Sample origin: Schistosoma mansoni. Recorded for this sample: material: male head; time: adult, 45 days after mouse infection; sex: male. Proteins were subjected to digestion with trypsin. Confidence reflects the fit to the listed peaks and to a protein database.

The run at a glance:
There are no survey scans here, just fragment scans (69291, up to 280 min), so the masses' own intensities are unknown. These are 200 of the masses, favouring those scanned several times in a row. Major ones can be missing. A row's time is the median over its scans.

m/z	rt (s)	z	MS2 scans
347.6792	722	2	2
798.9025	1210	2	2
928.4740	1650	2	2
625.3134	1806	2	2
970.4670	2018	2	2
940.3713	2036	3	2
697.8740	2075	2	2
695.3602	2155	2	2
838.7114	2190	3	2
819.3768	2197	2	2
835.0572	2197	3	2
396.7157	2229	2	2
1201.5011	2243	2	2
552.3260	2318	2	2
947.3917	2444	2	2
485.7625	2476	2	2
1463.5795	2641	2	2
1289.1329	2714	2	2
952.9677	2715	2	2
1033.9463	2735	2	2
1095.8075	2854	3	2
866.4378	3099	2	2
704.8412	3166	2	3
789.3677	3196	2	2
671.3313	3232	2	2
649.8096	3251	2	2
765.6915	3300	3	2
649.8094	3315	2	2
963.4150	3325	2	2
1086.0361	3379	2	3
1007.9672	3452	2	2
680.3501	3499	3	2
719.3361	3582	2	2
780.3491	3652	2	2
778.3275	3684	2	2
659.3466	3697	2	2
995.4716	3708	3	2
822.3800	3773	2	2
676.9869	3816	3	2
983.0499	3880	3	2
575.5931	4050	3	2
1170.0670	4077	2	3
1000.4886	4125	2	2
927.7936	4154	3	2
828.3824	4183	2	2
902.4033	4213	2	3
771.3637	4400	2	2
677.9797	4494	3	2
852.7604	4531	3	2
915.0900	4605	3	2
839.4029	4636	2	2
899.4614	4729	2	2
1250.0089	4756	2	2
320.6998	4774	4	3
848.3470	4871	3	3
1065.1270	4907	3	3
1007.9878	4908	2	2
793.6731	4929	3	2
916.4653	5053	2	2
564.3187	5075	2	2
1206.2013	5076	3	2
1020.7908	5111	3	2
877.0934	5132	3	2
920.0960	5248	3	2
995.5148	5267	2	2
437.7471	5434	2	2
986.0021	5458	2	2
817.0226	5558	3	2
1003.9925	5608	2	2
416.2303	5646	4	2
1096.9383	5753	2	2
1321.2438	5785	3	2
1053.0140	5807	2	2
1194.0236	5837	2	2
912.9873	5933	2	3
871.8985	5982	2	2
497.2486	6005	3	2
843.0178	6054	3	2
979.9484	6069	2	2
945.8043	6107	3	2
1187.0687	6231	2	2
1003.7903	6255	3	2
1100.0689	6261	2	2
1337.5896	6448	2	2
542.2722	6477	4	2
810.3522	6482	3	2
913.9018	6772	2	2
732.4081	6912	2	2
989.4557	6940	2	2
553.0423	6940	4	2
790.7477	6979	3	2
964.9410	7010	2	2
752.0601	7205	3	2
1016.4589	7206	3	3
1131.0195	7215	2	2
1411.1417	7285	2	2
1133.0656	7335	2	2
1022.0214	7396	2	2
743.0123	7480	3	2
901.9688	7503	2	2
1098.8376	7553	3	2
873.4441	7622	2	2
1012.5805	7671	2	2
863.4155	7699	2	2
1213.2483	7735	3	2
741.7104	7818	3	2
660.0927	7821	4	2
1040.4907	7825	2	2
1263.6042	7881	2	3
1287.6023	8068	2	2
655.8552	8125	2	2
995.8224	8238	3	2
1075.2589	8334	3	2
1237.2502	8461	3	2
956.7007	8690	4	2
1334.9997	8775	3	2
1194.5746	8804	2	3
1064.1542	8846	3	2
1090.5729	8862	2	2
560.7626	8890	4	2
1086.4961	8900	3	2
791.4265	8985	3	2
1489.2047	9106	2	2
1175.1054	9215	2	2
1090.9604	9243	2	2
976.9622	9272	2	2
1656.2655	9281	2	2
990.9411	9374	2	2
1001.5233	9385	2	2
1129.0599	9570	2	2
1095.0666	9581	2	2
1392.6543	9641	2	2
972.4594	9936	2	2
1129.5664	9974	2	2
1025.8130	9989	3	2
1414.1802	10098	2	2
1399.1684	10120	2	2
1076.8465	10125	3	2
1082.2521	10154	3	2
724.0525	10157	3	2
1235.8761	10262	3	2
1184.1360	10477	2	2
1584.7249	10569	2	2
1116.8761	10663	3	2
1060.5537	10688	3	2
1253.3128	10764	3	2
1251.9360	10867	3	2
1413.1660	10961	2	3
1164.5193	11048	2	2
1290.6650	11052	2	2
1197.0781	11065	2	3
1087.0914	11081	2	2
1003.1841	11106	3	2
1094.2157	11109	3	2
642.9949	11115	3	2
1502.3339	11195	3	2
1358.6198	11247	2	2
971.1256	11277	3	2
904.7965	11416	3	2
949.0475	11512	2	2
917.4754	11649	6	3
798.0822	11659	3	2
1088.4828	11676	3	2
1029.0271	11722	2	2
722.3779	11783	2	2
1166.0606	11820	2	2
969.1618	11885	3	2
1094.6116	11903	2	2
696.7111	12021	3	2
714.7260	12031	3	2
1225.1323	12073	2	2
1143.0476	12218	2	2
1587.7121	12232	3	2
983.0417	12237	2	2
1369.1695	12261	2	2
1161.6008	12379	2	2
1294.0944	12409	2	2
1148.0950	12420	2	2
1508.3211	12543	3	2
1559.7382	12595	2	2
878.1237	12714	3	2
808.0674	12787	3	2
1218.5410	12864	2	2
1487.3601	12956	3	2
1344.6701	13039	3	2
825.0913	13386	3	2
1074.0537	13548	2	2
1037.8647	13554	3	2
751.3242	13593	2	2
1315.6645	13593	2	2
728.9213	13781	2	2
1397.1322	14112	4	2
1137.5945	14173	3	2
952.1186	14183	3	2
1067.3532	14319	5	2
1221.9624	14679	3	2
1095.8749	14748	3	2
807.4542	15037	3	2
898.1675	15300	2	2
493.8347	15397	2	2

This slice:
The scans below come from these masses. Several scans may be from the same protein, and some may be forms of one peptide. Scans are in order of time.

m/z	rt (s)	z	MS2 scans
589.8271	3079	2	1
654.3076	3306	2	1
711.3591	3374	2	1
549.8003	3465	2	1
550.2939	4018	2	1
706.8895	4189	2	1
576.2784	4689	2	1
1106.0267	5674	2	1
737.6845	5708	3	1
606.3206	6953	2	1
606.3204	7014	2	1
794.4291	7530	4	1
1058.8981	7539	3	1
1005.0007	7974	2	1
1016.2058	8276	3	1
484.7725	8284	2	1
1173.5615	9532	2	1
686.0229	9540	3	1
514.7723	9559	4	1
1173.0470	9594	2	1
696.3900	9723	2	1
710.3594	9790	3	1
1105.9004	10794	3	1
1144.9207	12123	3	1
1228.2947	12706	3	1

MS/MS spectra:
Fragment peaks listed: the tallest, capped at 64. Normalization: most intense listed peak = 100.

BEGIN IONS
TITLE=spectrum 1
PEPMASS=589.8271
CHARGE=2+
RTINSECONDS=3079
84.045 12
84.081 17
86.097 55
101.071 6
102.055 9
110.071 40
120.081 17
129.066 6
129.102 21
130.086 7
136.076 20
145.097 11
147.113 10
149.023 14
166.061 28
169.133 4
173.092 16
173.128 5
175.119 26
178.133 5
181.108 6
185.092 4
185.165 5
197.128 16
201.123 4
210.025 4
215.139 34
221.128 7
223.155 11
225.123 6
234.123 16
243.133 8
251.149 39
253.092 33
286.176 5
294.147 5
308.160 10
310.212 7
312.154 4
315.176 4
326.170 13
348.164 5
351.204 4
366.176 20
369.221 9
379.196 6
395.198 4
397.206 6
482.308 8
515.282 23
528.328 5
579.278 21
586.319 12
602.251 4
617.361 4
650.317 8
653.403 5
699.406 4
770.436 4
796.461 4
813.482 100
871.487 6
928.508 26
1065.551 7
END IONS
Fragment assignments: y1 175.119, y5 617.361, y7 813.482, y8 928.508, b2 251.149, b3 366.176, y6-NH3 699.406, y7-NH3 796.461, b3-H2O 348.164, a2 223.155, internal PVL 310.212, internal DPV 312.154, imm(E-H2O) 84.045, imm(L/I) 86.097, imm(E) 102.055, imm(H) 110.071
ID: IHDPVLLSER
How sure: 0.99
Protein: Aspartate--tRNA ligase, cytoplasmic (G4VJ11)

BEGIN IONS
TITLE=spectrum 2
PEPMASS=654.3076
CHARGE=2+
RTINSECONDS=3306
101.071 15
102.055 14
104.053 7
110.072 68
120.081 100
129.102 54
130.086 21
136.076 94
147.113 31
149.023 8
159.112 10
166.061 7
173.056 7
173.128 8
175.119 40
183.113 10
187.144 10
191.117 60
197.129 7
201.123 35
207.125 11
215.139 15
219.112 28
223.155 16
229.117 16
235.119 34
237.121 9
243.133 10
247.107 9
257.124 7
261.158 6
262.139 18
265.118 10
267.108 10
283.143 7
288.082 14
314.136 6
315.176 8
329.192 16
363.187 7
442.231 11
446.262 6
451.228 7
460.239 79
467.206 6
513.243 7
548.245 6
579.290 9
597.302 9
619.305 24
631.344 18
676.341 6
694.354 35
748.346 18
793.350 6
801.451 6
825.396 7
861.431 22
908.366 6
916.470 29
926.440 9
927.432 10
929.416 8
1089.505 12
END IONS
Fragment assignments: y1 147.113, y2 262.139, y3 363.187, y4 460.239, y5 597.302, y6 694.354, y7 825.396, y8 926.440, y9 1089.505, b2 219.112, y1-H2O 129.102, y1-NH3 130.086, y4-H2O 442.231, y5-H2O 579.290, y6-H2O 676.341, a2 191.117, internal PH-CO 207.125, internal PH 235.119, internal YT-CO 237.121, internal YT-H2O 247.107, internal YT 265.118, internal PTD 314.136, internal TMPH 467.206, internal PHPTD 548.245, imm(M) 104.053, imm(H) 110.072, imm(F) 120.081, imm(Y) 136.076
ID: AFYTMPHPTDK
How sure: 0.99
Protein: Aspartate--tRNA ligase, cytoplasmic (G4VJ11)

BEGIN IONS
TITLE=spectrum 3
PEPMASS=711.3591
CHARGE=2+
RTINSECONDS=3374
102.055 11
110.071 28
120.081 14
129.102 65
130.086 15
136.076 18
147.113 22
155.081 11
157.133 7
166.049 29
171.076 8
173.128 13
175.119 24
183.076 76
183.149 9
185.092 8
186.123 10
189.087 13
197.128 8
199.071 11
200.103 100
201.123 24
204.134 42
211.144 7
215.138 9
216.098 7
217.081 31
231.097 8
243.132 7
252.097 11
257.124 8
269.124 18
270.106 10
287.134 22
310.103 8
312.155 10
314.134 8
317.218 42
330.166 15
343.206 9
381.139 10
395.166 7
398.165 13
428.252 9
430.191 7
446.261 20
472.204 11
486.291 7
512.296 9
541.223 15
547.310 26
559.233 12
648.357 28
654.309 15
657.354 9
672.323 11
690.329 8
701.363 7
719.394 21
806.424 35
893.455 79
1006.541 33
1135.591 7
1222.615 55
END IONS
Fragment assignments: y1 147.113, y2 204.134, y3 317.218, y4 446.261, y5 547.310, y6 648.357, y7 719.394, y8 806.424, y9 893.455, y10 1006.541, y11 1135.591, y12 1222.615, b2 200.103, b3 287.134, y1-H2O 129.102, y1-NH3 130.086, y2-H2O 186.123, y4-H2O 428.252, b2-NH3 183.076, b3-H2O 269.124, b3-NH3 270.106, b4-H2O 398.165, internal LS-CO 173.128, internal SE-CO 189.087, internal SE-H2O 199.071, internal LS 201.123, internal EL-CO 215.138, internal QS 216.098, internal SE 217.081, internal TE 231.097, internal EL 243.132, internal SEL-H2O 312.155, internal SEL 330.166, imm(E) 102.055
ID: AQSELSSATTELGK
How sure: 0.99
Protein: F-ATPase delta subunit (C4QJA1)

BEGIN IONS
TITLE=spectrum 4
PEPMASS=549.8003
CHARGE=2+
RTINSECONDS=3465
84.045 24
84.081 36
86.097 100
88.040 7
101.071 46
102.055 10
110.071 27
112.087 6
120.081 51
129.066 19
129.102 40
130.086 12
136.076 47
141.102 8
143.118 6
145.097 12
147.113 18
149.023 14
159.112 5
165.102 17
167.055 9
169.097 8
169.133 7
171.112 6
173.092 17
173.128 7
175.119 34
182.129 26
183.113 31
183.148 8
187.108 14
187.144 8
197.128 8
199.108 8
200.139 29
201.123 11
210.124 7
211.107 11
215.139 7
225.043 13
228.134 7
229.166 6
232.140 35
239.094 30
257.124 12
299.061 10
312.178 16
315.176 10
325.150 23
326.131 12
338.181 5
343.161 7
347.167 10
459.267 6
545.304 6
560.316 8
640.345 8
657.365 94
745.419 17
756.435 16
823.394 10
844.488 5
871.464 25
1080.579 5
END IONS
Fragment assignments: y1 175.119, y2 232.140, y4 459.267, y5 560.316, y6 657.365, y7 756.435, y8 871.464, b2 228.134, b3 343.161, y6-NH3 640.345, b2-H2O 210.124, b2-NH3 211.107, b3-H2O 325.150, b3-NH3 326.131, a1 101.071, a2 200.139, internal VP-CO 169.133, internal PT-CO 171.112, internal TL-CO 187.144, internal VP 197.128, internal PT 199.108, internal TL 215.139, imm(Q-NH3) 84.045, imm(L/I) 86.097, imm(D) 88.040, imm(R-NH3) 112.087
ID: QVDVPTLNGR
How sure: 0.99
Protein: F-ATPase delta subunit (C4QJA1)

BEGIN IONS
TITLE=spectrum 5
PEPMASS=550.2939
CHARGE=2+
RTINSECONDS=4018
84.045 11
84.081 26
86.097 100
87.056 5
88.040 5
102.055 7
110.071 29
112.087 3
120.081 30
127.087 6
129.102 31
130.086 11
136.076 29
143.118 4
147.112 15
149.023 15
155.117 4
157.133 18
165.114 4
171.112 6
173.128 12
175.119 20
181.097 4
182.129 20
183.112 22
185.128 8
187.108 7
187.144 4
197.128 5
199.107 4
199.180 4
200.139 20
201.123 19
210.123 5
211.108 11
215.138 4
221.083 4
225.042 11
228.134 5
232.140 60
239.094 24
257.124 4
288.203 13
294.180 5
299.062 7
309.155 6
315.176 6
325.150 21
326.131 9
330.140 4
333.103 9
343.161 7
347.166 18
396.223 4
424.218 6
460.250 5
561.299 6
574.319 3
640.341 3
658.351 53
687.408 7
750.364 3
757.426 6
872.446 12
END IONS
Compared with scan 4, this peptide measures about 0.99 Da heavier. Recurring here: scan 4's b2, b3, y1 and y2. Shifted by that mass: that scan's y4 to 460.250, y5 to 561.299, y6 to 658.351, y7 to 757.426, y8 to 872.446.
Fragment assignments: y1 175.119, y2 232.140, y3 347.166, y4 460.250, y5 561.299, y6 658.351, y7 757.426, y8 872.446, b2 228.134, b3 343.161, y3-NH3 330.140, b2-H2O 210.123, b2-NH3 211.108, b3-H2O 325.150, b3-NH3 326.131, b4-H2O 424.218, a2 200.139, internal PT-CO 171.112, internal PT-H2O 181.097, internal TL-CO 187.144, internal VP 197.128, internal PT 199.107, internal TL 215.138, imm(Q-NH3) 84.045, imm(L/I) 86.097, imm(D) 88.040, imm(R-NH3) 112.087
ID: QVDVPTLN[Deamidated]GR
How sure: 0.99
Protein: F-ATPase delta subunit (C4QJA1)

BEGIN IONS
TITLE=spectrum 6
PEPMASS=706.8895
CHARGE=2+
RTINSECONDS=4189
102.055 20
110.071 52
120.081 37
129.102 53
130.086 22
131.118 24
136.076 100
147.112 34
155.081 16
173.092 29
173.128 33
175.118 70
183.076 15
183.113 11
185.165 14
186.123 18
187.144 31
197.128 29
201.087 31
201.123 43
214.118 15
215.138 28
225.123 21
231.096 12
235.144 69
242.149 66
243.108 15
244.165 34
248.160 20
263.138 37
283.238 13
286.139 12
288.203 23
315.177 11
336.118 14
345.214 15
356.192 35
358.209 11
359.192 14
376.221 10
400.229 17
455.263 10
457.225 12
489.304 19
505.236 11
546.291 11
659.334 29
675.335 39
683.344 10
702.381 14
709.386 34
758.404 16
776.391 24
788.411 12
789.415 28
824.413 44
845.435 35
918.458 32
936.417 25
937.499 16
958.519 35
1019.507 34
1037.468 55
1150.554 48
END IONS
Fragment assignments: y1 147.112, y2 244.165, y3 345.214, y6 659.334, y7 758.404, y8 845.435, y9 958.519, b2 242.149, b3 356.192, b4 455.263, y1-H2O 129.102, y1-NH3 130.086, b2-NH3 225.123, imm(E) 102.055
ID: IQNVLSVGEQTPK
How sure: 0.99
Protein: Aspartate--tRNA ligase, cytoplasmic (G4VJ11)

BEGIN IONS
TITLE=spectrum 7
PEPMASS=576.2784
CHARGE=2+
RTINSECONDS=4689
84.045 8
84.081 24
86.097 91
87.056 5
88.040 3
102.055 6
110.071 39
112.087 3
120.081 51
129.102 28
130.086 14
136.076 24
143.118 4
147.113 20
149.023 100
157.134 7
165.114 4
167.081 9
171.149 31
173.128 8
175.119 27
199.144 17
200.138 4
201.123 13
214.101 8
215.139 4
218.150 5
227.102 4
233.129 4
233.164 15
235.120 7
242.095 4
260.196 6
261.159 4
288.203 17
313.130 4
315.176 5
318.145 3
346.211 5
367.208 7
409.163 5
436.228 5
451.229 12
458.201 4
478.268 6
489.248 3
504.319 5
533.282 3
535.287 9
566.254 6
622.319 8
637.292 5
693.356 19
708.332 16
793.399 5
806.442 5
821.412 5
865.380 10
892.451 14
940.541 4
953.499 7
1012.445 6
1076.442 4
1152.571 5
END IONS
Fragment assignments: y1 175.119, y3 451.229, y4 566.254, y5 637.292, y6 708.332, y7 821.412, y8 892.451, b2-H2O 242.095, b3-H2O 313.130, imm(E-H2O) 84.045, imm(L/I) 86.097, imm(D) 88.040, imm(E) 102.055, imm(R-NH3) 112.087, imm(F) 120.081
ID: QMAIAADFER
How sure: 0.99
Protein: Aspartate--tRNA ligase, cytoplasmic (G4VJ11)
Likely interfering peptide: VVFIASGPYAK, charge 2, m/z 576.33; its peaks: y1 147.113, b2 199.144, y2 218.150, b3 346.211, y4 478.268, y5 535.287, y6 622.319, y7 693.356, y8 806.442

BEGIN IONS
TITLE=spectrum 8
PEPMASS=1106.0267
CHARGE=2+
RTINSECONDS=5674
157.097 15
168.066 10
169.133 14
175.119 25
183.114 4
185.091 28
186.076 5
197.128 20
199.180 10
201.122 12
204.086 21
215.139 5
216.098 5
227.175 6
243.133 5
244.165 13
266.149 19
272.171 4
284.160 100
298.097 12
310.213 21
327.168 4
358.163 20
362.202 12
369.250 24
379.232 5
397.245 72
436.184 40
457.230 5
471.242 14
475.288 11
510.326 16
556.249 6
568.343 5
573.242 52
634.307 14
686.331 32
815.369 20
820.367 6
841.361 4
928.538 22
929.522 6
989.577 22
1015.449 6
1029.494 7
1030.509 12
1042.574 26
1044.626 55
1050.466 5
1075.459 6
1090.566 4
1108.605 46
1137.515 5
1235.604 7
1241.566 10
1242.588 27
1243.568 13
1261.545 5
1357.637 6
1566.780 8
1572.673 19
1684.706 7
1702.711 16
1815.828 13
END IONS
Fragment assignments: y3 436.184, y4 573.242, y5 686.331, y6 815.369, y8 1029.494, y13 1572.673, b2 185.091, b3 284.160, b4 397.245, b5 510.326, b3-H2O 266.149, b4-H2O 379.232, a2 157.097, a4 369.250, internal PV-CO 169.133, internal PV 197.128, internal LI-CO 199.180, internal TI 215.139, internal LI 227.175, internal IE 243.133, internal HC[Carbamidomethyl] 298.097, internal PVL 310.213
ID: SPVLIEGC[Carbamidomethyl]NPDTIEIHC[Carbamidomethyl]EK
How sure: 0.99
Protein: Aspartate--tRNA ligase, cytoplasmic (G4VJ11)

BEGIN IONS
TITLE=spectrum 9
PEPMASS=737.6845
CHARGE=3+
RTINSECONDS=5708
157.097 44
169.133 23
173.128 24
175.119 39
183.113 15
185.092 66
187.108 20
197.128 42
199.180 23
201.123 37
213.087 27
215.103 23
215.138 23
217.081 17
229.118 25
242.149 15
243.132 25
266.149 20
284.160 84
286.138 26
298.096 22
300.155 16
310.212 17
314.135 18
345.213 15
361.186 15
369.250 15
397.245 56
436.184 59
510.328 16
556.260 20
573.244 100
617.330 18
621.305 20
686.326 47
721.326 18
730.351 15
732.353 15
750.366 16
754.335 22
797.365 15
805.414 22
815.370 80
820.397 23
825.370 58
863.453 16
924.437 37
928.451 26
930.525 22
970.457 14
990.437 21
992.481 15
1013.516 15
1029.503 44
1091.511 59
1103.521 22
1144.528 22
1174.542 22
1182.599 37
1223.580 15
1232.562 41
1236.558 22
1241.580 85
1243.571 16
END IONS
The same neutral mass as scan 8, in a different charge state. The peaks in common include scan 8's b3, b4, b5, y3, y4, y5, y6 and y8.
Fragment assignments: y3 436.184, y4 573.244, y5 686.326, y6 815.370, y7 928.451, y8 1029.503, y9 1144.528, y10 1241.580, b2 185.092, b3 284.160, b4 397.245, b5 510.328, b9 970.457, y6-H2O 797.365, y10-H2O 1223.580, b3-H2O 266.149, a2 157.097, a4 369.250, internal PV-CO 169.133, internal PV 197.128, internal PD 213.087, internal TI 215.138, internal DT 217.081, internal IE 243.132, internal HC[Carbamidomethyl] 298.096, internal IEG 300.155, internal PVL 310.212, internal PDT 314.135, internal PDTIE 556.260
ID: SPVLIEGC[Carbamidomethyl]NPDTIEIHC[Carbamidomethyl]EK
How sure: 0.99
Protein: Aspartate--tRNA ligase, cytoplasmic (G4VJ11)

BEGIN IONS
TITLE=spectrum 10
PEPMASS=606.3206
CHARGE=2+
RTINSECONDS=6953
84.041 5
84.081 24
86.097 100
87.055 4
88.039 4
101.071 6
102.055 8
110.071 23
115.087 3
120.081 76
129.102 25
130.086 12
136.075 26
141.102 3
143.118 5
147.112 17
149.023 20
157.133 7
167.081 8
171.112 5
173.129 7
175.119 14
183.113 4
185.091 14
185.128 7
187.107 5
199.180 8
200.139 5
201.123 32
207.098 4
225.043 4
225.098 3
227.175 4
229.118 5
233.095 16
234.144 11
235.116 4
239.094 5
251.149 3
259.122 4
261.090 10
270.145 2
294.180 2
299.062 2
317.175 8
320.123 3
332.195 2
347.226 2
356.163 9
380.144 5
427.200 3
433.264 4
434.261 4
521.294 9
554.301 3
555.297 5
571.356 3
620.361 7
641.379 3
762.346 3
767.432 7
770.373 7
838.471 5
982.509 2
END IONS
Fragment assignments: y1 147.112, y2 234.144, y3 347.226, y4 434.261, y5 521.294, y6 620.361, y7 767.432, y8 838.471, b2 261.090, y1-H2O 129.102, y1-NH3 130.086, b3-H2O 356.163, b4-H2O 427.200, a1 102.055, a2 233.095, internal LA-CO 157.133, internal SI-CO 173.129, internal SI-H2O 183.113, internal LA 185.128, internal VS 187.107, internal SI 201.123, internal LAF 332.195, imm(K-NH3) 84.081, imm(L/I) 86.097, imm(F) 120.081
ID: EMLAFVSSISK
How sure: 0.99
Protein: Aspartate--tRNA ligase, cytoplasmic (G4VJ11)

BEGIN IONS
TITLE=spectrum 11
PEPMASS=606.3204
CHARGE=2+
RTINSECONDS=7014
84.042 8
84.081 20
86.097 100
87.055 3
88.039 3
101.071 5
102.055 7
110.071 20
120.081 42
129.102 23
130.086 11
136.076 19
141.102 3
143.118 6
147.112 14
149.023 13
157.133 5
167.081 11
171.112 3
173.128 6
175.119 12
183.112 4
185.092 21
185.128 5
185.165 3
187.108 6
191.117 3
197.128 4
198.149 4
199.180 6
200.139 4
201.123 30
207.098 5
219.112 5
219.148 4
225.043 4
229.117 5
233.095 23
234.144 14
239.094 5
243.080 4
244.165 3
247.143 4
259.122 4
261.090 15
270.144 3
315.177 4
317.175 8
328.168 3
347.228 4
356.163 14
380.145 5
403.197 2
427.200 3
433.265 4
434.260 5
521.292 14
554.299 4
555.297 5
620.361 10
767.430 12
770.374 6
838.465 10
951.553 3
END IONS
The same precursor as scan 10. The peaks in common include scan 10's y1, y2, y3, y4, y5, y6, y7 and y8.
Fragment assignments: y1 147.112, y2 234.144, y3 347.228, y4 434.260, y5 521.292, y6 620.361, y7 767.430, y8 838.465, y9 951.553, b2 261.090, y1-H2O 129.102, y1-NH3 130.086, b2-H2O 243.080, b3-H2O 356.163, b4-H2O 427.200, a1 102.055, a2 233.095, internal LA-CO 157.133, internal SI-CO 173.128, internal SI-H2O 183.112, internal LA 185.128, internal VS 187.108, internal AF-CO 191.117, internal SI 201.123, internal AF 219.112, internal FV-CO 219.148, internal FV 247.143, imm(K-NH3) 84.081, imm(L/I) 86.097, imm(F) 120.081
ID: EMLAFVSSISK
How sure: 0.99
Protein: Aspartate--tRNA ligase, cytoplasmic (G4VJ11)

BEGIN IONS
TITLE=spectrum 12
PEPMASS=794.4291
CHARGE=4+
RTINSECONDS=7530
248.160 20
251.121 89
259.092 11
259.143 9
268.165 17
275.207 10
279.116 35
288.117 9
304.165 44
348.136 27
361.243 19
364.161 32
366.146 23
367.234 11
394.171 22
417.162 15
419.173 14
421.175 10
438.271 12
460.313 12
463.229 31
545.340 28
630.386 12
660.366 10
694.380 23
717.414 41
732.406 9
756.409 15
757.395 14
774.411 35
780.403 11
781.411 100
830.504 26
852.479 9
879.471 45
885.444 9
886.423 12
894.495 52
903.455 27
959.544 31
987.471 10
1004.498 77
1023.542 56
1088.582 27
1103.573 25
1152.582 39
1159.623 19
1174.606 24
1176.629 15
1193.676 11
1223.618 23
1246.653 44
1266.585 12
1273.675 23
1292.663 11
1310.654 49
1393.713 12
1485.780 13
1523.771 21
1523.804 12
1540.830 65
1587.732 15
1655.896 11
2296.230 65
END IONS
Fragment assignments: y2 275.207, y5 545.340, y6 660.366, y7 774.411, y8 903.455, y9 1004.498, y10 1103.573, y11 1174.606, y12 1273.675, y15 1540.830, y22 2296.230, b3 304.165, b7 780.403, b8 879.471, b11 1176.629, y8-H2O 885.444, y8-NH3 886.423, y9-NH3 987.471, y15-NH3 1523.804, internal PGI 268.165, internal PEH 364.161, internal GVLP 367.234, internal PGIVA 438.271, internal PEHV 463.229
ID: FGVLPEHVPTVGC[Carbamidomethyl]LKPGIVAVTENDGNVKK
How sure: 0.99
Protein: F-ATPase delta subunit (C4QJA1)

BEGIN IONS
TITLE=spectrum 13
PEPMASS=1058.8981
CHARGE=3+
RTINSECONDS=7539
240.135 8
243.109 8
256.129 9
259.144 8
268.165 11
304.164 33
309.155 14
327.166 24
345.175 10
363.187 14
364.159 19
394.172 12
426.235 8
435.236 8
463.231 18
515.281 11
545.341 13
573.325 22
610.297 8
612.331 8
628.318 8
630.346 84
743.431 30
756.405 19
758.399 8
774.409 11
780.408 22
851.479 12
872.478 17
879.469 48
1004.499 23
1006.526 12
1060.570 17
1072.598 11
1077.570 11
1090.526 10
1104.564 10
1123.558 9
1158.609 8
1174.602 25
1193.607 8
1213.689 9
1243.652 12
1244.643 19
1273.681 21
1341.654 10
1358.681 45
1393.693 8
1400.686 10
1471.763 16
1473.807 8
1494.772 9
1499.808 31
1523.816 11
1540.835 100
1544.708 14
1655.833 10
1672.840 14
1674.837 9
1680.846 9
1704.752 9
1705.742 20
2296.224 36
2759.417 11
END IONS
The same neutral mass as scan 12, in a different charge state and at about the same time. The peaks in common include that scan's b8, y5, y7, y9, y11, y12, y15 and y22.
Fragment assignments: y5 545.341, y7 774.409, y9 1004.499, y11 1174.602, y12 1273.681, y15 1540.835, y22 2296.224, b3 304.164, b7 780.408, b8 879.469, b10 1077.570, b13 1393.693, y7-H2O 756.405, y15-NH3 1523.816, a8 851.479, internal PGI 268.165, internal PEH 364.159, internal HVPT 435.236, internal PEHV 463.231
ID: FGVLPEHVPTVGC[Carbamidomethyl]LKPGIVAVTENDGNVKK
How sure: 0.90
Protein: F-ATPase delta subunit (C4QJA1)

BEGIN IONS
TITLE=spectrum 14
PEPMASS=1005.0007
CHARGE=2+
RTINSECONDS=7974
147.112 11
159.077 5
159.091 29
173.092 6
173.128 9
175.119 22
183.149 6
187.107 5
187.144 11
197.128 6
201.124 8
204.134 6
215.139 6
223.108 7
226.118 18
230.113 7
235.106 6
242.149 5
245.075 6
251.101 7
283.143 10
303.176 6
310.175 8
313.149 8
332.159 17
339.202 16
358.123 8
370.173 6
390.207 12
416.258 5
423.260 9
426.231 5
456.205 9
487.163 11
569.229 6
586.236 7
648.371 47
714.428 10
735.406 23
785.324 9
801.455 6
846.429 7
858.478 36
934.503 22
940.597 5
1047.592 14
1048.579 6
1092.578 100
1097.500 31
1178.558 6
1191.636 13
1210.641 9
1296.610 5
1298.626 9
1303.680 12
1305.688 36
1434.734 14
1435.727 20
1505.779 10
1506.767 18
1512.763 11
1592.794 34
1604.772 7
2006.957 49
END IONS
Fragment assignments: y1 147.112, y2 310.175, y3 423.260, y5 648.371, y6 735.406, y8 934.503, y9 1047.592, y10 1210.641, y14 1512.763, b2 187.107, y7-NH3 846.429, b3-H2O 332.159, internal QSP 313.149, internal PQL 339.202, internal SPQL 426.231
ID: VSYFSGSAYLAQSPQLYK
How sure: 0.99
Protein: Aspartate--tRNA ligase, cytoplasmic (G4VJ11)
Likely interfering peptide: TAGWSAENVSFGSGGALLQR, charge 2, m/z 1004.50; its peaks: b2 173.092, y1 175.119, b3 230.113, y2 303.176, y3 416.258, y7 714.428, y8 801.455, y9 858.478, y11 1092.578, y13 1305.688, y14 1434.734, y16 1592.794

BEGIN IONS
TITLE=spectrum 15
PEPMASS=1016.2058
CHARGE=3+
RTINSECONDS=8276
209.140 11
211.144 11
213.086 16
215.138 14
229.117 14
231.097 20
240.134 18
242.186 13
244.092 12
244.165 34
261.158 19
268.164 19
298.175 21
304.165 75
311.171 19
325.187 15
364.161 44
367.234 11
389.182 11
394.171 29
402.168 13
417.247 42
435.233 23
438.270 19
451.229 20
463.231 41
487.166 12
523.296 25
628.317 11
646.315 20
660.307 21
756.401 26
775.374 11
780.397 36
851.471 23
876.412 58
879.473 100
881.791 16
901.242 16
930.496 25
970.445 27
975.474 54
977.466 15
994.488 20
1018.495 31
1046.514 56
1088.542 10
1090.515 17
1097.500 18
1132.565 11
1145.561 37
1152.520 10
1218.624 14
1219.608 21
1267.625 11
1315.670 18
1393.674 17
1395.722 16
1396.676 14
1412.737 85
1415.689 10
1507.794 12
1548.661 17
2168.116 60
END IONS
Relative to scan 13, the neutral mass is about 128.08 Da lighter. Recurring here: scan 13's b3, b7, b8 and b13. Shifted by that mass: scan 13's y9 to 876.412 (y8 here), y11 to 1046.514 (y10 here), y15 to 1412.737 (y14 here), y22 to 2168.116 (y21 here).
Fragment assignments: y6 646.315, y8 876.412, y9 975.474, y10 1046.514, y11 1145.561, y13 1315.670, y14 1412.737, y21 2168.116, b3 304.165, b4 417.247, b7 780.397, b8 879.473, b13 1393.674, y6-H2O 628.317, y14-NH3 1395.722, a8 851.471, internal LP 211.144, internal TE-H2O 213.086, internal TE 231.097, internal LK 242.186, internal EN 244.092, internal PGI 268.164, internal VPT 298.175, internal PEH 364.161, internal GVLP 367.234, internal HVPT 435.233, internal PGIVA 438.270, internal PEHV 463.231
ID: FGVLPEHVPTVGC[Carbamidomethyl]LKPGIVAVTENDGNVK
How sure: 0.90
Protein: F-ATPase delta subunit (C4QJA1)

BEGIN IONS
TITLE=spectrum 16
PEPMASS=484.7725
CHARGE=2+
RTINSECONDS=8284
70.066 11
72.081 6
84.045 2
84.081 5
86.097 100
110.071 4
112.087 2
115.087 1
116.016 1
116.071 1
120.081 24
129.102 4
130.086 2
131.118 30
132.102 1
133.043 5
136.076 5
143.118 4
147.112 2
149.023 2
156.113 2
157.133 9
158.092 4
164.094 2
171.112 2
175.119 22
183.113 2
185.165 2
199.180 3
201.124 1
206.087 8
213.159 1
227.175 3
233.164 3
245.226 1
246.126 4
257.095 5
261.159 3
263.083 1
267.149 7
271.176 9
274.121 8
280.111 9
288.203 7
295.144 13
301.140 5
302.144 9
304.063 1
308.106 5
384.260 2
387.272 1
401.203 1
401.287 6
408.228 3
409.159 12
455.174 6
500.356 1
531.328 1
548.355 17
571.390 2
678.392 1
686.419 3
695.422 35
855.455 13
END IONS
Fragment assignments: y1 175.119, y2 288.203, y3 401.287, y4 548.355, y5 695.422, y6 855.455, b2 274.121, y1-NH3 158.092, y2-NH3 271.176, y3-NH3 384.260, y4-NH3 531.328, y5-NH3 678.392, a2 246.126, internal IL-CO 199.180, internal IL 227.175, internal FI-CO 233.164, internal FI 261.159, internal FF-CO 267.149, internal C[Carbamidomethyl]F-CO 280.111, internal FF 295.144, internal C[Carbamidomethyl]F 308.106, internal FFI 408.228, internal C[Carbamidomethyl]FF 455.174, imm(L/I) 86.097, imm(R-NH3) 112.087, imm(F) 120.081, imm(C(cam)) 133.043
ID: LC[Carbamidomethyl]FFILR
How sure: 0.99
Protein: Aspartate--tRNA ligase, cytoplasmic (G4VJ11)

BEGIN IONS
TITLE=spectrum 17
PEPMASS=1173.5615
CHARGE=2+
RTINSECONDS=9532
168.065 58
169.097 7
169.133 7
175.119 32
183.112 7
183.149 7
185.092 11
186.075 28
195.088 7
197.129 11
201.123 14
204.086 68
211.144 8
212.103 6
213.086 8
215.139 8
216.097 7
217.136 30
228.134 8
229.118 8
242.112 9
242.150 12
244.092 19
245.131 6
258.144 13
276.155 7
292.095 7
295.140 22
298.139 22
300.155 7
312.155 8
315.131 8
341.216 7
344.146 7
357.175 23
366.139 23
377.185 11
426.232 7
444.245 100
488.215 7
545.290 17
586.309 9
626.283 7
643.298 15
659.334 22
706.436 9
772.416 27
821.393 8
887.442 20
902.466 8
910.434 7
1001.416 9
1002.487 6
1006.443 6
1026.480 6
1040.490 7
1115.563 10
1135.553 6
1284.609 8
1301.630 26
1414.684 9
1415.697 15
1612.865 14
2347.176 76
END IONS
Fragment assignments: y2 276.155, y4 444.245, y5 545.290, y6 659.334, y7 772.416, y8 887.442, y9 1002.487, y10 1115.563, y12 1301.630, y13 1414.684, b2 245.131, b4 488.215, y2-H2O 258.144, y4-H2O 426.232, y12-NH3 1284.609, b9-H2O 1026.480, a2 217.136, internal DAG 244.092, internal PAE 298.139, internal EIG 300.155, internal QDA 315.131, internal LDD 344.146, internal LQD 357.175, y13 13C 1415.697
ID: MLQDAGWEIGELDDLNTPAEK selected as M+1
How sure: 0.99
Protein: Aspartate--tRNA ligase, cytoplasmic (G4VJ11)

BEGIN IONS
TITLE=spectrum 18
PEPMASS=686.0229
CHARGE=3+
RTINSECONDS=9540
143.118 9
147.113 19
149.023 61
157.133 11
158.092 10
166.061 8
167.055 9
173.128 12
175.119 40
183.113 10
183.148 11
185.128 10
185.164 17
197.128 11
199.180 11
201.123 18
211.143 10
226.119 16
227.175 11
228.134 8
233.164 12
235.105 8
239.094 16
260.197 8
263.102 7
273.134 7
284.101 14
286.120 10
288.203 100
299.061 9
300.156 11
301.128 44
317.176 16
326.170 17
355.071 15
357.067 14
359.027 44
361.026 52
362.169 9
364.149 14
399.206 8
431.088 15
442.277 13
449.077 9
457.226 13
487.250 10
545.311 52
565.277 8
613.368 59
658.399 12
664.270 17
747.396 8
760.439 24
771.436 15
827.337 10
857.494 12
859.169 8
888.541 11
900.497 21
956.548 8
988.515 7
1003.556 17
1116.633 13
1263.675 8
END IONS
Fragment assignments: y1 175.119, y2 288.203, y5 613.368, y6 760.439, y7 888.541, y8 1003.556, y9 1116.633, b2 301.128, b5 664.270, b6 827.337, y1-NH3 158.092, a2 273.134, internal PLD 326.170, internal TDF 364.149
ID: YHTDFYILDKFPLDIR
How sure: 0.99
Protein: Aspartate--tRNA ligase, cytoplasmic (G4VJ11)

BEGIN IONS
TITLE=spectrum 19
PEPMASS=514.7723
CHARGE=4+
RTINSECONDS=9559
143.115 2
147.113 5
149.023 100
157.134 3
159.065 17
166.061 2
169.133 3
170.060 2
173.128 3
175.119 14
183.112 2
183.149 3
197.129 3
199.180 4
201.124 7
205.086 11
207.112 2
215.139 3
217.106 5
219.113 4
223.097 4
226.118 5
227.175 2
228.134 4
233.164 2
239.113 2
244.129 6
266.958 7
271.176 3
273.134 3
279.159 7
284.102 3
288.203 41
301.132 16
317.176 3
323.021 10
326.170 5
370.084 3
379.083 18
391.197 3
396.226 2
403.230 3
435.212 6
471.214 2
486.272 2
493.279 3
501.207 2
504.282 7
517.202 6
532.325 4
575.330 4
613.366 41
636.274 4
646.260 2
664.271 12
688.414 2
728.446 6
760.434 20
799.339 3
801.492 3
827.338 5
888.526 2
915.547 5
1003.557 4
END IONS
Same neutral mass as scan 18, at another charge and at about the same time. Recurring here: scan 18's b5, b6, y1, y2, y5, y6, y7 and y8.
Fragment assignments: y1 175.119, y2 288.203, y3 403.230, y5 613.366, y6 760.434, y7 888.526, y8 1003.557, b2 301.132, b4 517.202, b5 664.271, b6 827.338, y2-NH3 271.176, y8-H2O++ 493.279, b5-H2O 646.260, a2 273.134, a5 636.274, a6 799.339, internal PLD 326.170, internal DKF 391.197, internal HTDF 501.207, internal LDKF 504.282
ID: YHTDFYILDKFPLDIR
How sure: 0.90
Protein: Aspartate--tRNA ligase, cytoplasmic (G4VJ11)

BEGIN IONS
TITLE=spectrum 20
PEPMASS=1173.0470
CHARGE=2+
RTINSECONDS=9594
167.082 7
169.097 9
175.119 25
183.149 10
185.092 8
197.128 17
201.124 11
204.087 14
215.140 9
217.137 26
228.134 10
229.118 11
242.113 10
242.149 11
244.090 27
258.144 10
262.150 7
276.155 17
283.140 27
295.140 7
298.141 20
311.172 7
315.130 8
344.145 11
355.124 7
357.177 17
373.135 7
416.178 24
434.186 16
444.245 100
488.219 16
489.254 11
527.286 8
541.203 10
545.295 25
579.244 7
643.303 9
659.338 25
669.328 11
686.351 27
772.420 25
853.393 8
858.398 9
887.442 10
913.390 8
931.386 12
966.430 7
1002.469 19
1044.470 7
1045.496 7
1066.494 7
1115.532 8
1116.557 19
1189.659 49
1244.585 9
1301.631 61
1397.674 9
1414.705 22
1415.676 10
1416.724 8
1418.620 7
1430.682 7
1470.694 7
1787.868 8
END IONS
Fragment assignments: y2 276.155, y4 444.245, y5 545.295, y6 659.338, y7 772.420, y8 887.442, y9 1002.469, y11 1244.585, y12 1301.631, y13 1414.705, b4 488.219, b8 931.386, b9 1044.470, y2-H2O 258.144, y5-H2O 527.286, y13-NH3 1397.674, b8-H2O 913.390, a2 217.137, internal PA 169.097, internal LD-CO 201.124, internal LN 228.134, internal LD 229.118, internal LQ 242.149, internal PAE 298.141, internal QDA 315.130, internal LDD 344.145, internal LQD 357.177
ID: MLQDAGWEIGELDDLNTPAEK
How sure: 0.99
Protein: Aspartate--tRNA ligase, cytoplasmic (G4VJ11)

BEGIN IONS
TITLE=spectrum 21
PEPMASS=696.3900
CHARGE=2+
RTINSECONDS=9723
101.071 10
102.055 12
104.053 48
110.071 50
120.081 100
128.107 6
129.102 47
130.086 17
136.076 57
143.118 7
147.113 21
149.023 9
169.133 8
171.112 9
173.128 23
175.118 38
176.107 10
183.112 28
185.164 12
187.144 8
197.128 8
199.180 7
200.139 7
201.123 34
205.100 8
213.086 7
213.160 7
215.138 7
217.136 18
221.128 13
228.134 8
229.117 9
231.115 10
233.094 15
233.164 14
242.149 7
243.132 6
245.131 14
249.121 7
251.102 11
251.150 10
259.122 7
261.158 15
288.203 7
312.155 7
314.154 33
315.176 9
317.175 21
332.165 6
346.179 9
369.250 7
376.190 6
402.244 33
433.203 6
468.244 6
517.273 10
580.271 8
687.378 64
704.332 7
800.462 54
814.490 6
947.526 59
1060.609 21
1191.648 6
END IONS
Fragment assignments: y1 175.118, y2 288.203, y3 402.244, y4 517.273, y6 687.378, y7 800.462, y8 947.526, y9 1060.609, y10 1191.648, b2 201.123, b3 332.165, b2-H2O 183.112, b3-H2O 314.154, a2 173.128, internal LG-CO 143.118, internal LG 171.112, internal NI-CO 200.139, internal TM-CO 205.100, internal ML-CO 217.136, internal NI 228.134, internal LD 229.117, internal TM 233.094, internal LF-CO 233.164, internal ML 245.131, internal LF 261.158, internal TML 346.179, imm(M) 104.053, imm(F) 120.081
ID: VTMLFLGLDNIR
How sure: 0.99
Protein: Aspartate--tRNA ligase, cytoplasmic (G4VJ11)

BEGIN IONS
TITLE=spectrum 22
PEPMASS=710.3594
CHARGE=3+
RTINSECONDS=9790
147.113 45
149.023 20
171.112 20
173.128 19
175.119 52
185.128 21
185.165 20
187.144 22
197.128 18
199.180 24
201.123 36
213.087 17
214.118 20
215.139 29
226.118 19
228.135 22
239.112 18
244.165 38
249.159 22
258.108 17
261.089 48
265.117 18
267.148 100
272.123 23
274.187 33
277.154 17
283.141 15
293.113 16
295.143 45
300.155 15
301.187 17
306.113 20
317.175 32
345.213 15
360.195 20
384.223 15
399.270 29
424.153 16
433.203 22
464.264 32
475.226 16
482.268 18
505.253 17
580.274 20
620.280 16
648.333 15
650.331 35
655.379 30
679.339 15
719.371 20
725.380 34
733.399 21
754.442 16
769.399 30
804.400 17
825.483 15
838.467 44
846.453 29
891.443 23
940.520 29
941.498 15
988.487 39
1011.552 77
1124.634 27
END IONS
Fragment assignments: y1 147.113, y2 244.165, y3 345.213, y4 482.268, b2 295.143, y4-H2O 464.264, a2 267.148
ID: FFMEYLTNAGFVNIHTPK
How sure: 0.90
Protein: Aspartate--tRNA ligase, cytoplasmic (G4VJ11)

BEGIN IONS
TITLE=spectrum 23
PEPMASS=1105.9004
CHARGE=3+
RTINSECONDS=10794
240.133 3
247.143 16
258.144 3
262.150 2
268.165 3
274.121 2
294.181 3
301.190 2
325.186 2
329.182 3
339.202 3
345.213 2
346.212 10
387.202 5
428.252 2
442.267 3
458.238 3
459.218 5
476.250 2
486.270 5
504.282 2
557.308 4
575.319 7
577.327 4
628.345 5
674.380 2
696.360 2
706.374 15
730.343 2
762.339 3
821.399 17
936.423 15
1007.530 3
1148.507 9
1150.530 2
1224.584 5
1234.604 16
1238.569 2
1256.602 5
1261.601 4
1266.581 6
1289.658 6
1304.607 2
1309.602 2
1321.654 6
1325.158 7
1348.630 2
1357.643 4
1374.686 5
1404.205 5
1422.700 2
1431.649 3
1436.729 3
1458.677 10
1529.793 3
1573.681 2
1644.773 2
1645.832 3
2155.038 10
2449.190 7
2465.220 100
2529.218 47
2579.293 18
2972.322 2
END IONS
Fragment assignments: y2 262.150, y5 577.327, y6 706.374, y7 821.399, y8 936.423, y10 1148.507, y11 1304.607, y22 2529.218, y23++ 1321.654, b2 247.143, b3 346.212, b7 674.380, y13-CH4SO 1458.677, y22-CH4SO 2465.220, y22-NH3++ 1256.602, y23-CH4SO++ 1289.658, internal VSA-H2O 240.133, internal VSA 258.144, internal VSAA 329.182, internal PLQ 339.202, internal PLQIED 696.360
ID: VFVVSAALPTLPLQIEDAM[Oxidation]RPDDDETTLSR
How sure: 0.90
Protein: Aspartate--tRNA ligase, cytoplasmic (G4VJ11)

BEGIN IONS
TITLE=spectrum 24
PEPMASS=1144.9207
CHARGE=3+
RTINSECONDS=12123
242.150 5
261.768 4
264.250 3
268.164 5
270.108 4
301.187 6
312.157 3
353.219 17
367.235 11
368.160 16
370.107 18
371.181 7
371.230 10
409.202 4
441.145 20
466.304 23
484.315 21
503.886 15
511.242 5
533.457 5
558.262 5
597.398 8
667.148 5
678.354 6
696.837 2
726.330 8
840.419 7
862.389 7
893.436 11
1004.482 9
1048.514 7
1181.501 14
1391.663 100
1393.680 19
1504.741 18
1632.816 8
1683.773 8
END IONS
Fragment assignments: y3 301.187, y6 678.354, y8 893.436, y12 1391.663, y13 1504.741, b4 371.230, b5 484.315, b6 597.398, b4-H2O 353.219, b5-H2O 466.304, internal GVLP 367.235
ID: AVVTLIGENGILAATDAYGVLPLC[Carbamidomethyl]QSQFTEGPK
How sure: 0.90
Protein: Aspartate--tRNA ligase, cytoplasmic (G4VJ11)

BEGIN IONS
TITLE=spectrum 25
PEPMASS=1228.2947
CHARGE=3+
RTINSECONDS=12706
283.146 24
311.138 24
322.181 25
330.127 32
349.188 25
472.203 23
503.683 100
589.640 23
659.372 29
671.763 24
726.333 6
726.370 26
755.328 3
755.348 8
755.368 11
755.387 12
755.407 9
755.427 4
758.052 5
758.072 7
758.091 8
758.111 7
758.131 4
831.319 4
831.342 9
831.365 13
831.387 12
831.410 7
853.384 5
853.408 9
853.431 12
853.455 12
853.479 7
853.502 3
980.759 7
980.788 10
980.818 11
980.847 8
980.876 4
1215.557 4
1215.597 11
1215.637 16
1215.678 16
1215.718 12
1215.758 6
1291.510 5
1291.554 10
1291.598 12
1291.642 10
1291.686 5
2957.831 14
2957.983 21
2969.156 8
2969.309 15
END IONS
Fragment assignments: y6 659.372, y11 1215.678, b2 311.138, b8 853.455, y7-NH3 755.427, a2 283.146
ID: YFVSSGIVTVNSDSSIQVLAEEAASLDQLDLNAVK
How sure: 0.60
Next best: another sequence or form (0.40)
Protein: F-ATPase delta subunit (C4QJA1), if the peptide is right

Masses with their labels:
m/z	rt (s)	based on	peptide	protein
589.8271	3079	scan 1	IHDPVLLSER	Aspartate--tRNA ligase, cytoplasmic (G4VJ11)
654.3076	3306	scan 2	AFYTMPHPTDK	Aspartate--tRNA ligase, cytoplasmic (G4VJ11)
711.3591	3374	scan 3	AQSELSSATTELGK	F-ATPase delta subunit (C4QJA1)
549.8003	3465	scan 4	QVDVPTLNGR	F-ATPase delta subunit (C4QJA1)
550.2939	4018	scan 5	QVDVPTLN[Deamidated]GR	F-ATPase delta subunit (C4QJA1)
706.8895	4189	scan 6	IQNVLSVGEQTPK	Aspartate--tRNA ligase, cytoplasmic (G4VJ11)
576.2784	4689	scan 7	QMAIAADFER	Aspartate--tRNA ligase, cytoplasmic (G4VJ11)
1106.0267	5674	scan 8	SPVLIEGC[Carbamidomethyl]NPDTIEIHC[Carbamidomethyl]EK	Aspartate--tRNA ligase, cytoplasmic (G4VJ11)
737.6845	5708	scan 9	SPVLIEGC[Carbamidomethyl]NPDTIEIHC[Carbamidomethyl]EK	Aspartate--tRNA ligase, cytoplasmic (G4VJ11)
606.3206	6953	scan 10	EMLAFVSSISK	Aspartate--tRNA ligase, cytoplasmic (G4VJ11)
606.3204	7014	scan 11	EMLAFVSSISK	Aspartate--tRNA ligase, cytoplasmic (G4VJ11)
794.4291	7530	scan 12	FGVLPEHVPTVGC[Carbamidomethyl]LKPGIVAVTENDGNVKK	F-ATPase delta subunit (C4QJA1)
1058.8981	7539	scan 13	FGVLPEHVPTVGC[Carbamidomethyl]LKPGIVAVTENDGNVKK	F-ATPase delta subunit (C4QJA1)
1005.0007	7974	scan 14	VSYFSGSAYLAQSPQLYK	Aspartate--tRNA ligase, cytoplasmic (G4VJ11)
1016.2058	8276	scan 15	FGVLPEHVPTVGC[Carbamidomethyl]LKPGIVAVTENDGNVK	F-ATPase delta subunit (C4QJA1)
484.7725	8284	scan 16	LC[Carbamidomethyl]FFILR	Aspartate--tRNA ligase, cytoplasmic (G4VJ11)
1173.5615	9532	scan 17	MLQDAGWEIGELDDLNTPAEK selected as M+1	Aspartate--tRNA ligase, cytoplasmic (G4VJ11)
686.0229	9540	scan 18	YHTDFYILDKFPLDIR	Aspartate--tRNA ligase, cytoplasmic (G4VJ11)
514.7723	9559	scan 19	YHTDFYILDKFPLDIR	Aspartate--tRNA ligase, cytoplasmic (G4VJ11)
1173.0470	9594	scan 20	MLQDAGWEIGELDDLNTPAEK	Aspartate--tRNA ligase, cytoplasmic (G4VJ11)
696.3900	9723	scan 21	VTMLFLGLDNIR	Aspartate--tRNA ligase, cytoplasmic (G4VJ11)
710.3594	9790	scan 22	FFMEYLTNAGFVNIHTPK	Aspartate--tRNA ligase, cytoplasmic (G4VJ11)
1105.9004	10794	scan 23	VFVVSAALPTLPLQIEDAM[Oxidation]RPDDDETTLSR	Aspartate--tRNA ligase, cytoplasmic (G4VJ11)
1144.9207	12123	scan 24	AVVTLIGENGILAATDAYGVLPLC[Carbamidomethyl]QSQFTEGPK	Aspartate--tRNA ligase, cytoplasmic (G4VJ11)
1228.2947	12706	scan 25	YFVSSGIVTVNSDSSIQVLAEEAASLDQLDLNAVK (uncertain)	F-ATPase delta subunit (C4QJA1), if the peptide is right

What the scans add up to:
- Scans 1, 2, 6, 7, 8, 9, 10, 11, 14, 16, 17, 18, 19, 20, 21, 22, 23 and 24: 14 peptides of Aspartate--tRNA ligase, cytoplasmic (G4VJ11). These scans cover residues 38-70, 102-108, 114-137, 150-198, 230-247, 262-289, 379-399, 409-435, 457-466 and 501-512 of its 526 residues.
- Scans 3, 4, 5, 12, 13 and 15: 4 peptides of F-ATPase delta subunit (C4QJA1). These scans cover residues 47-86 and 127-140 of its 161 residues. Scan 25 may belong here too.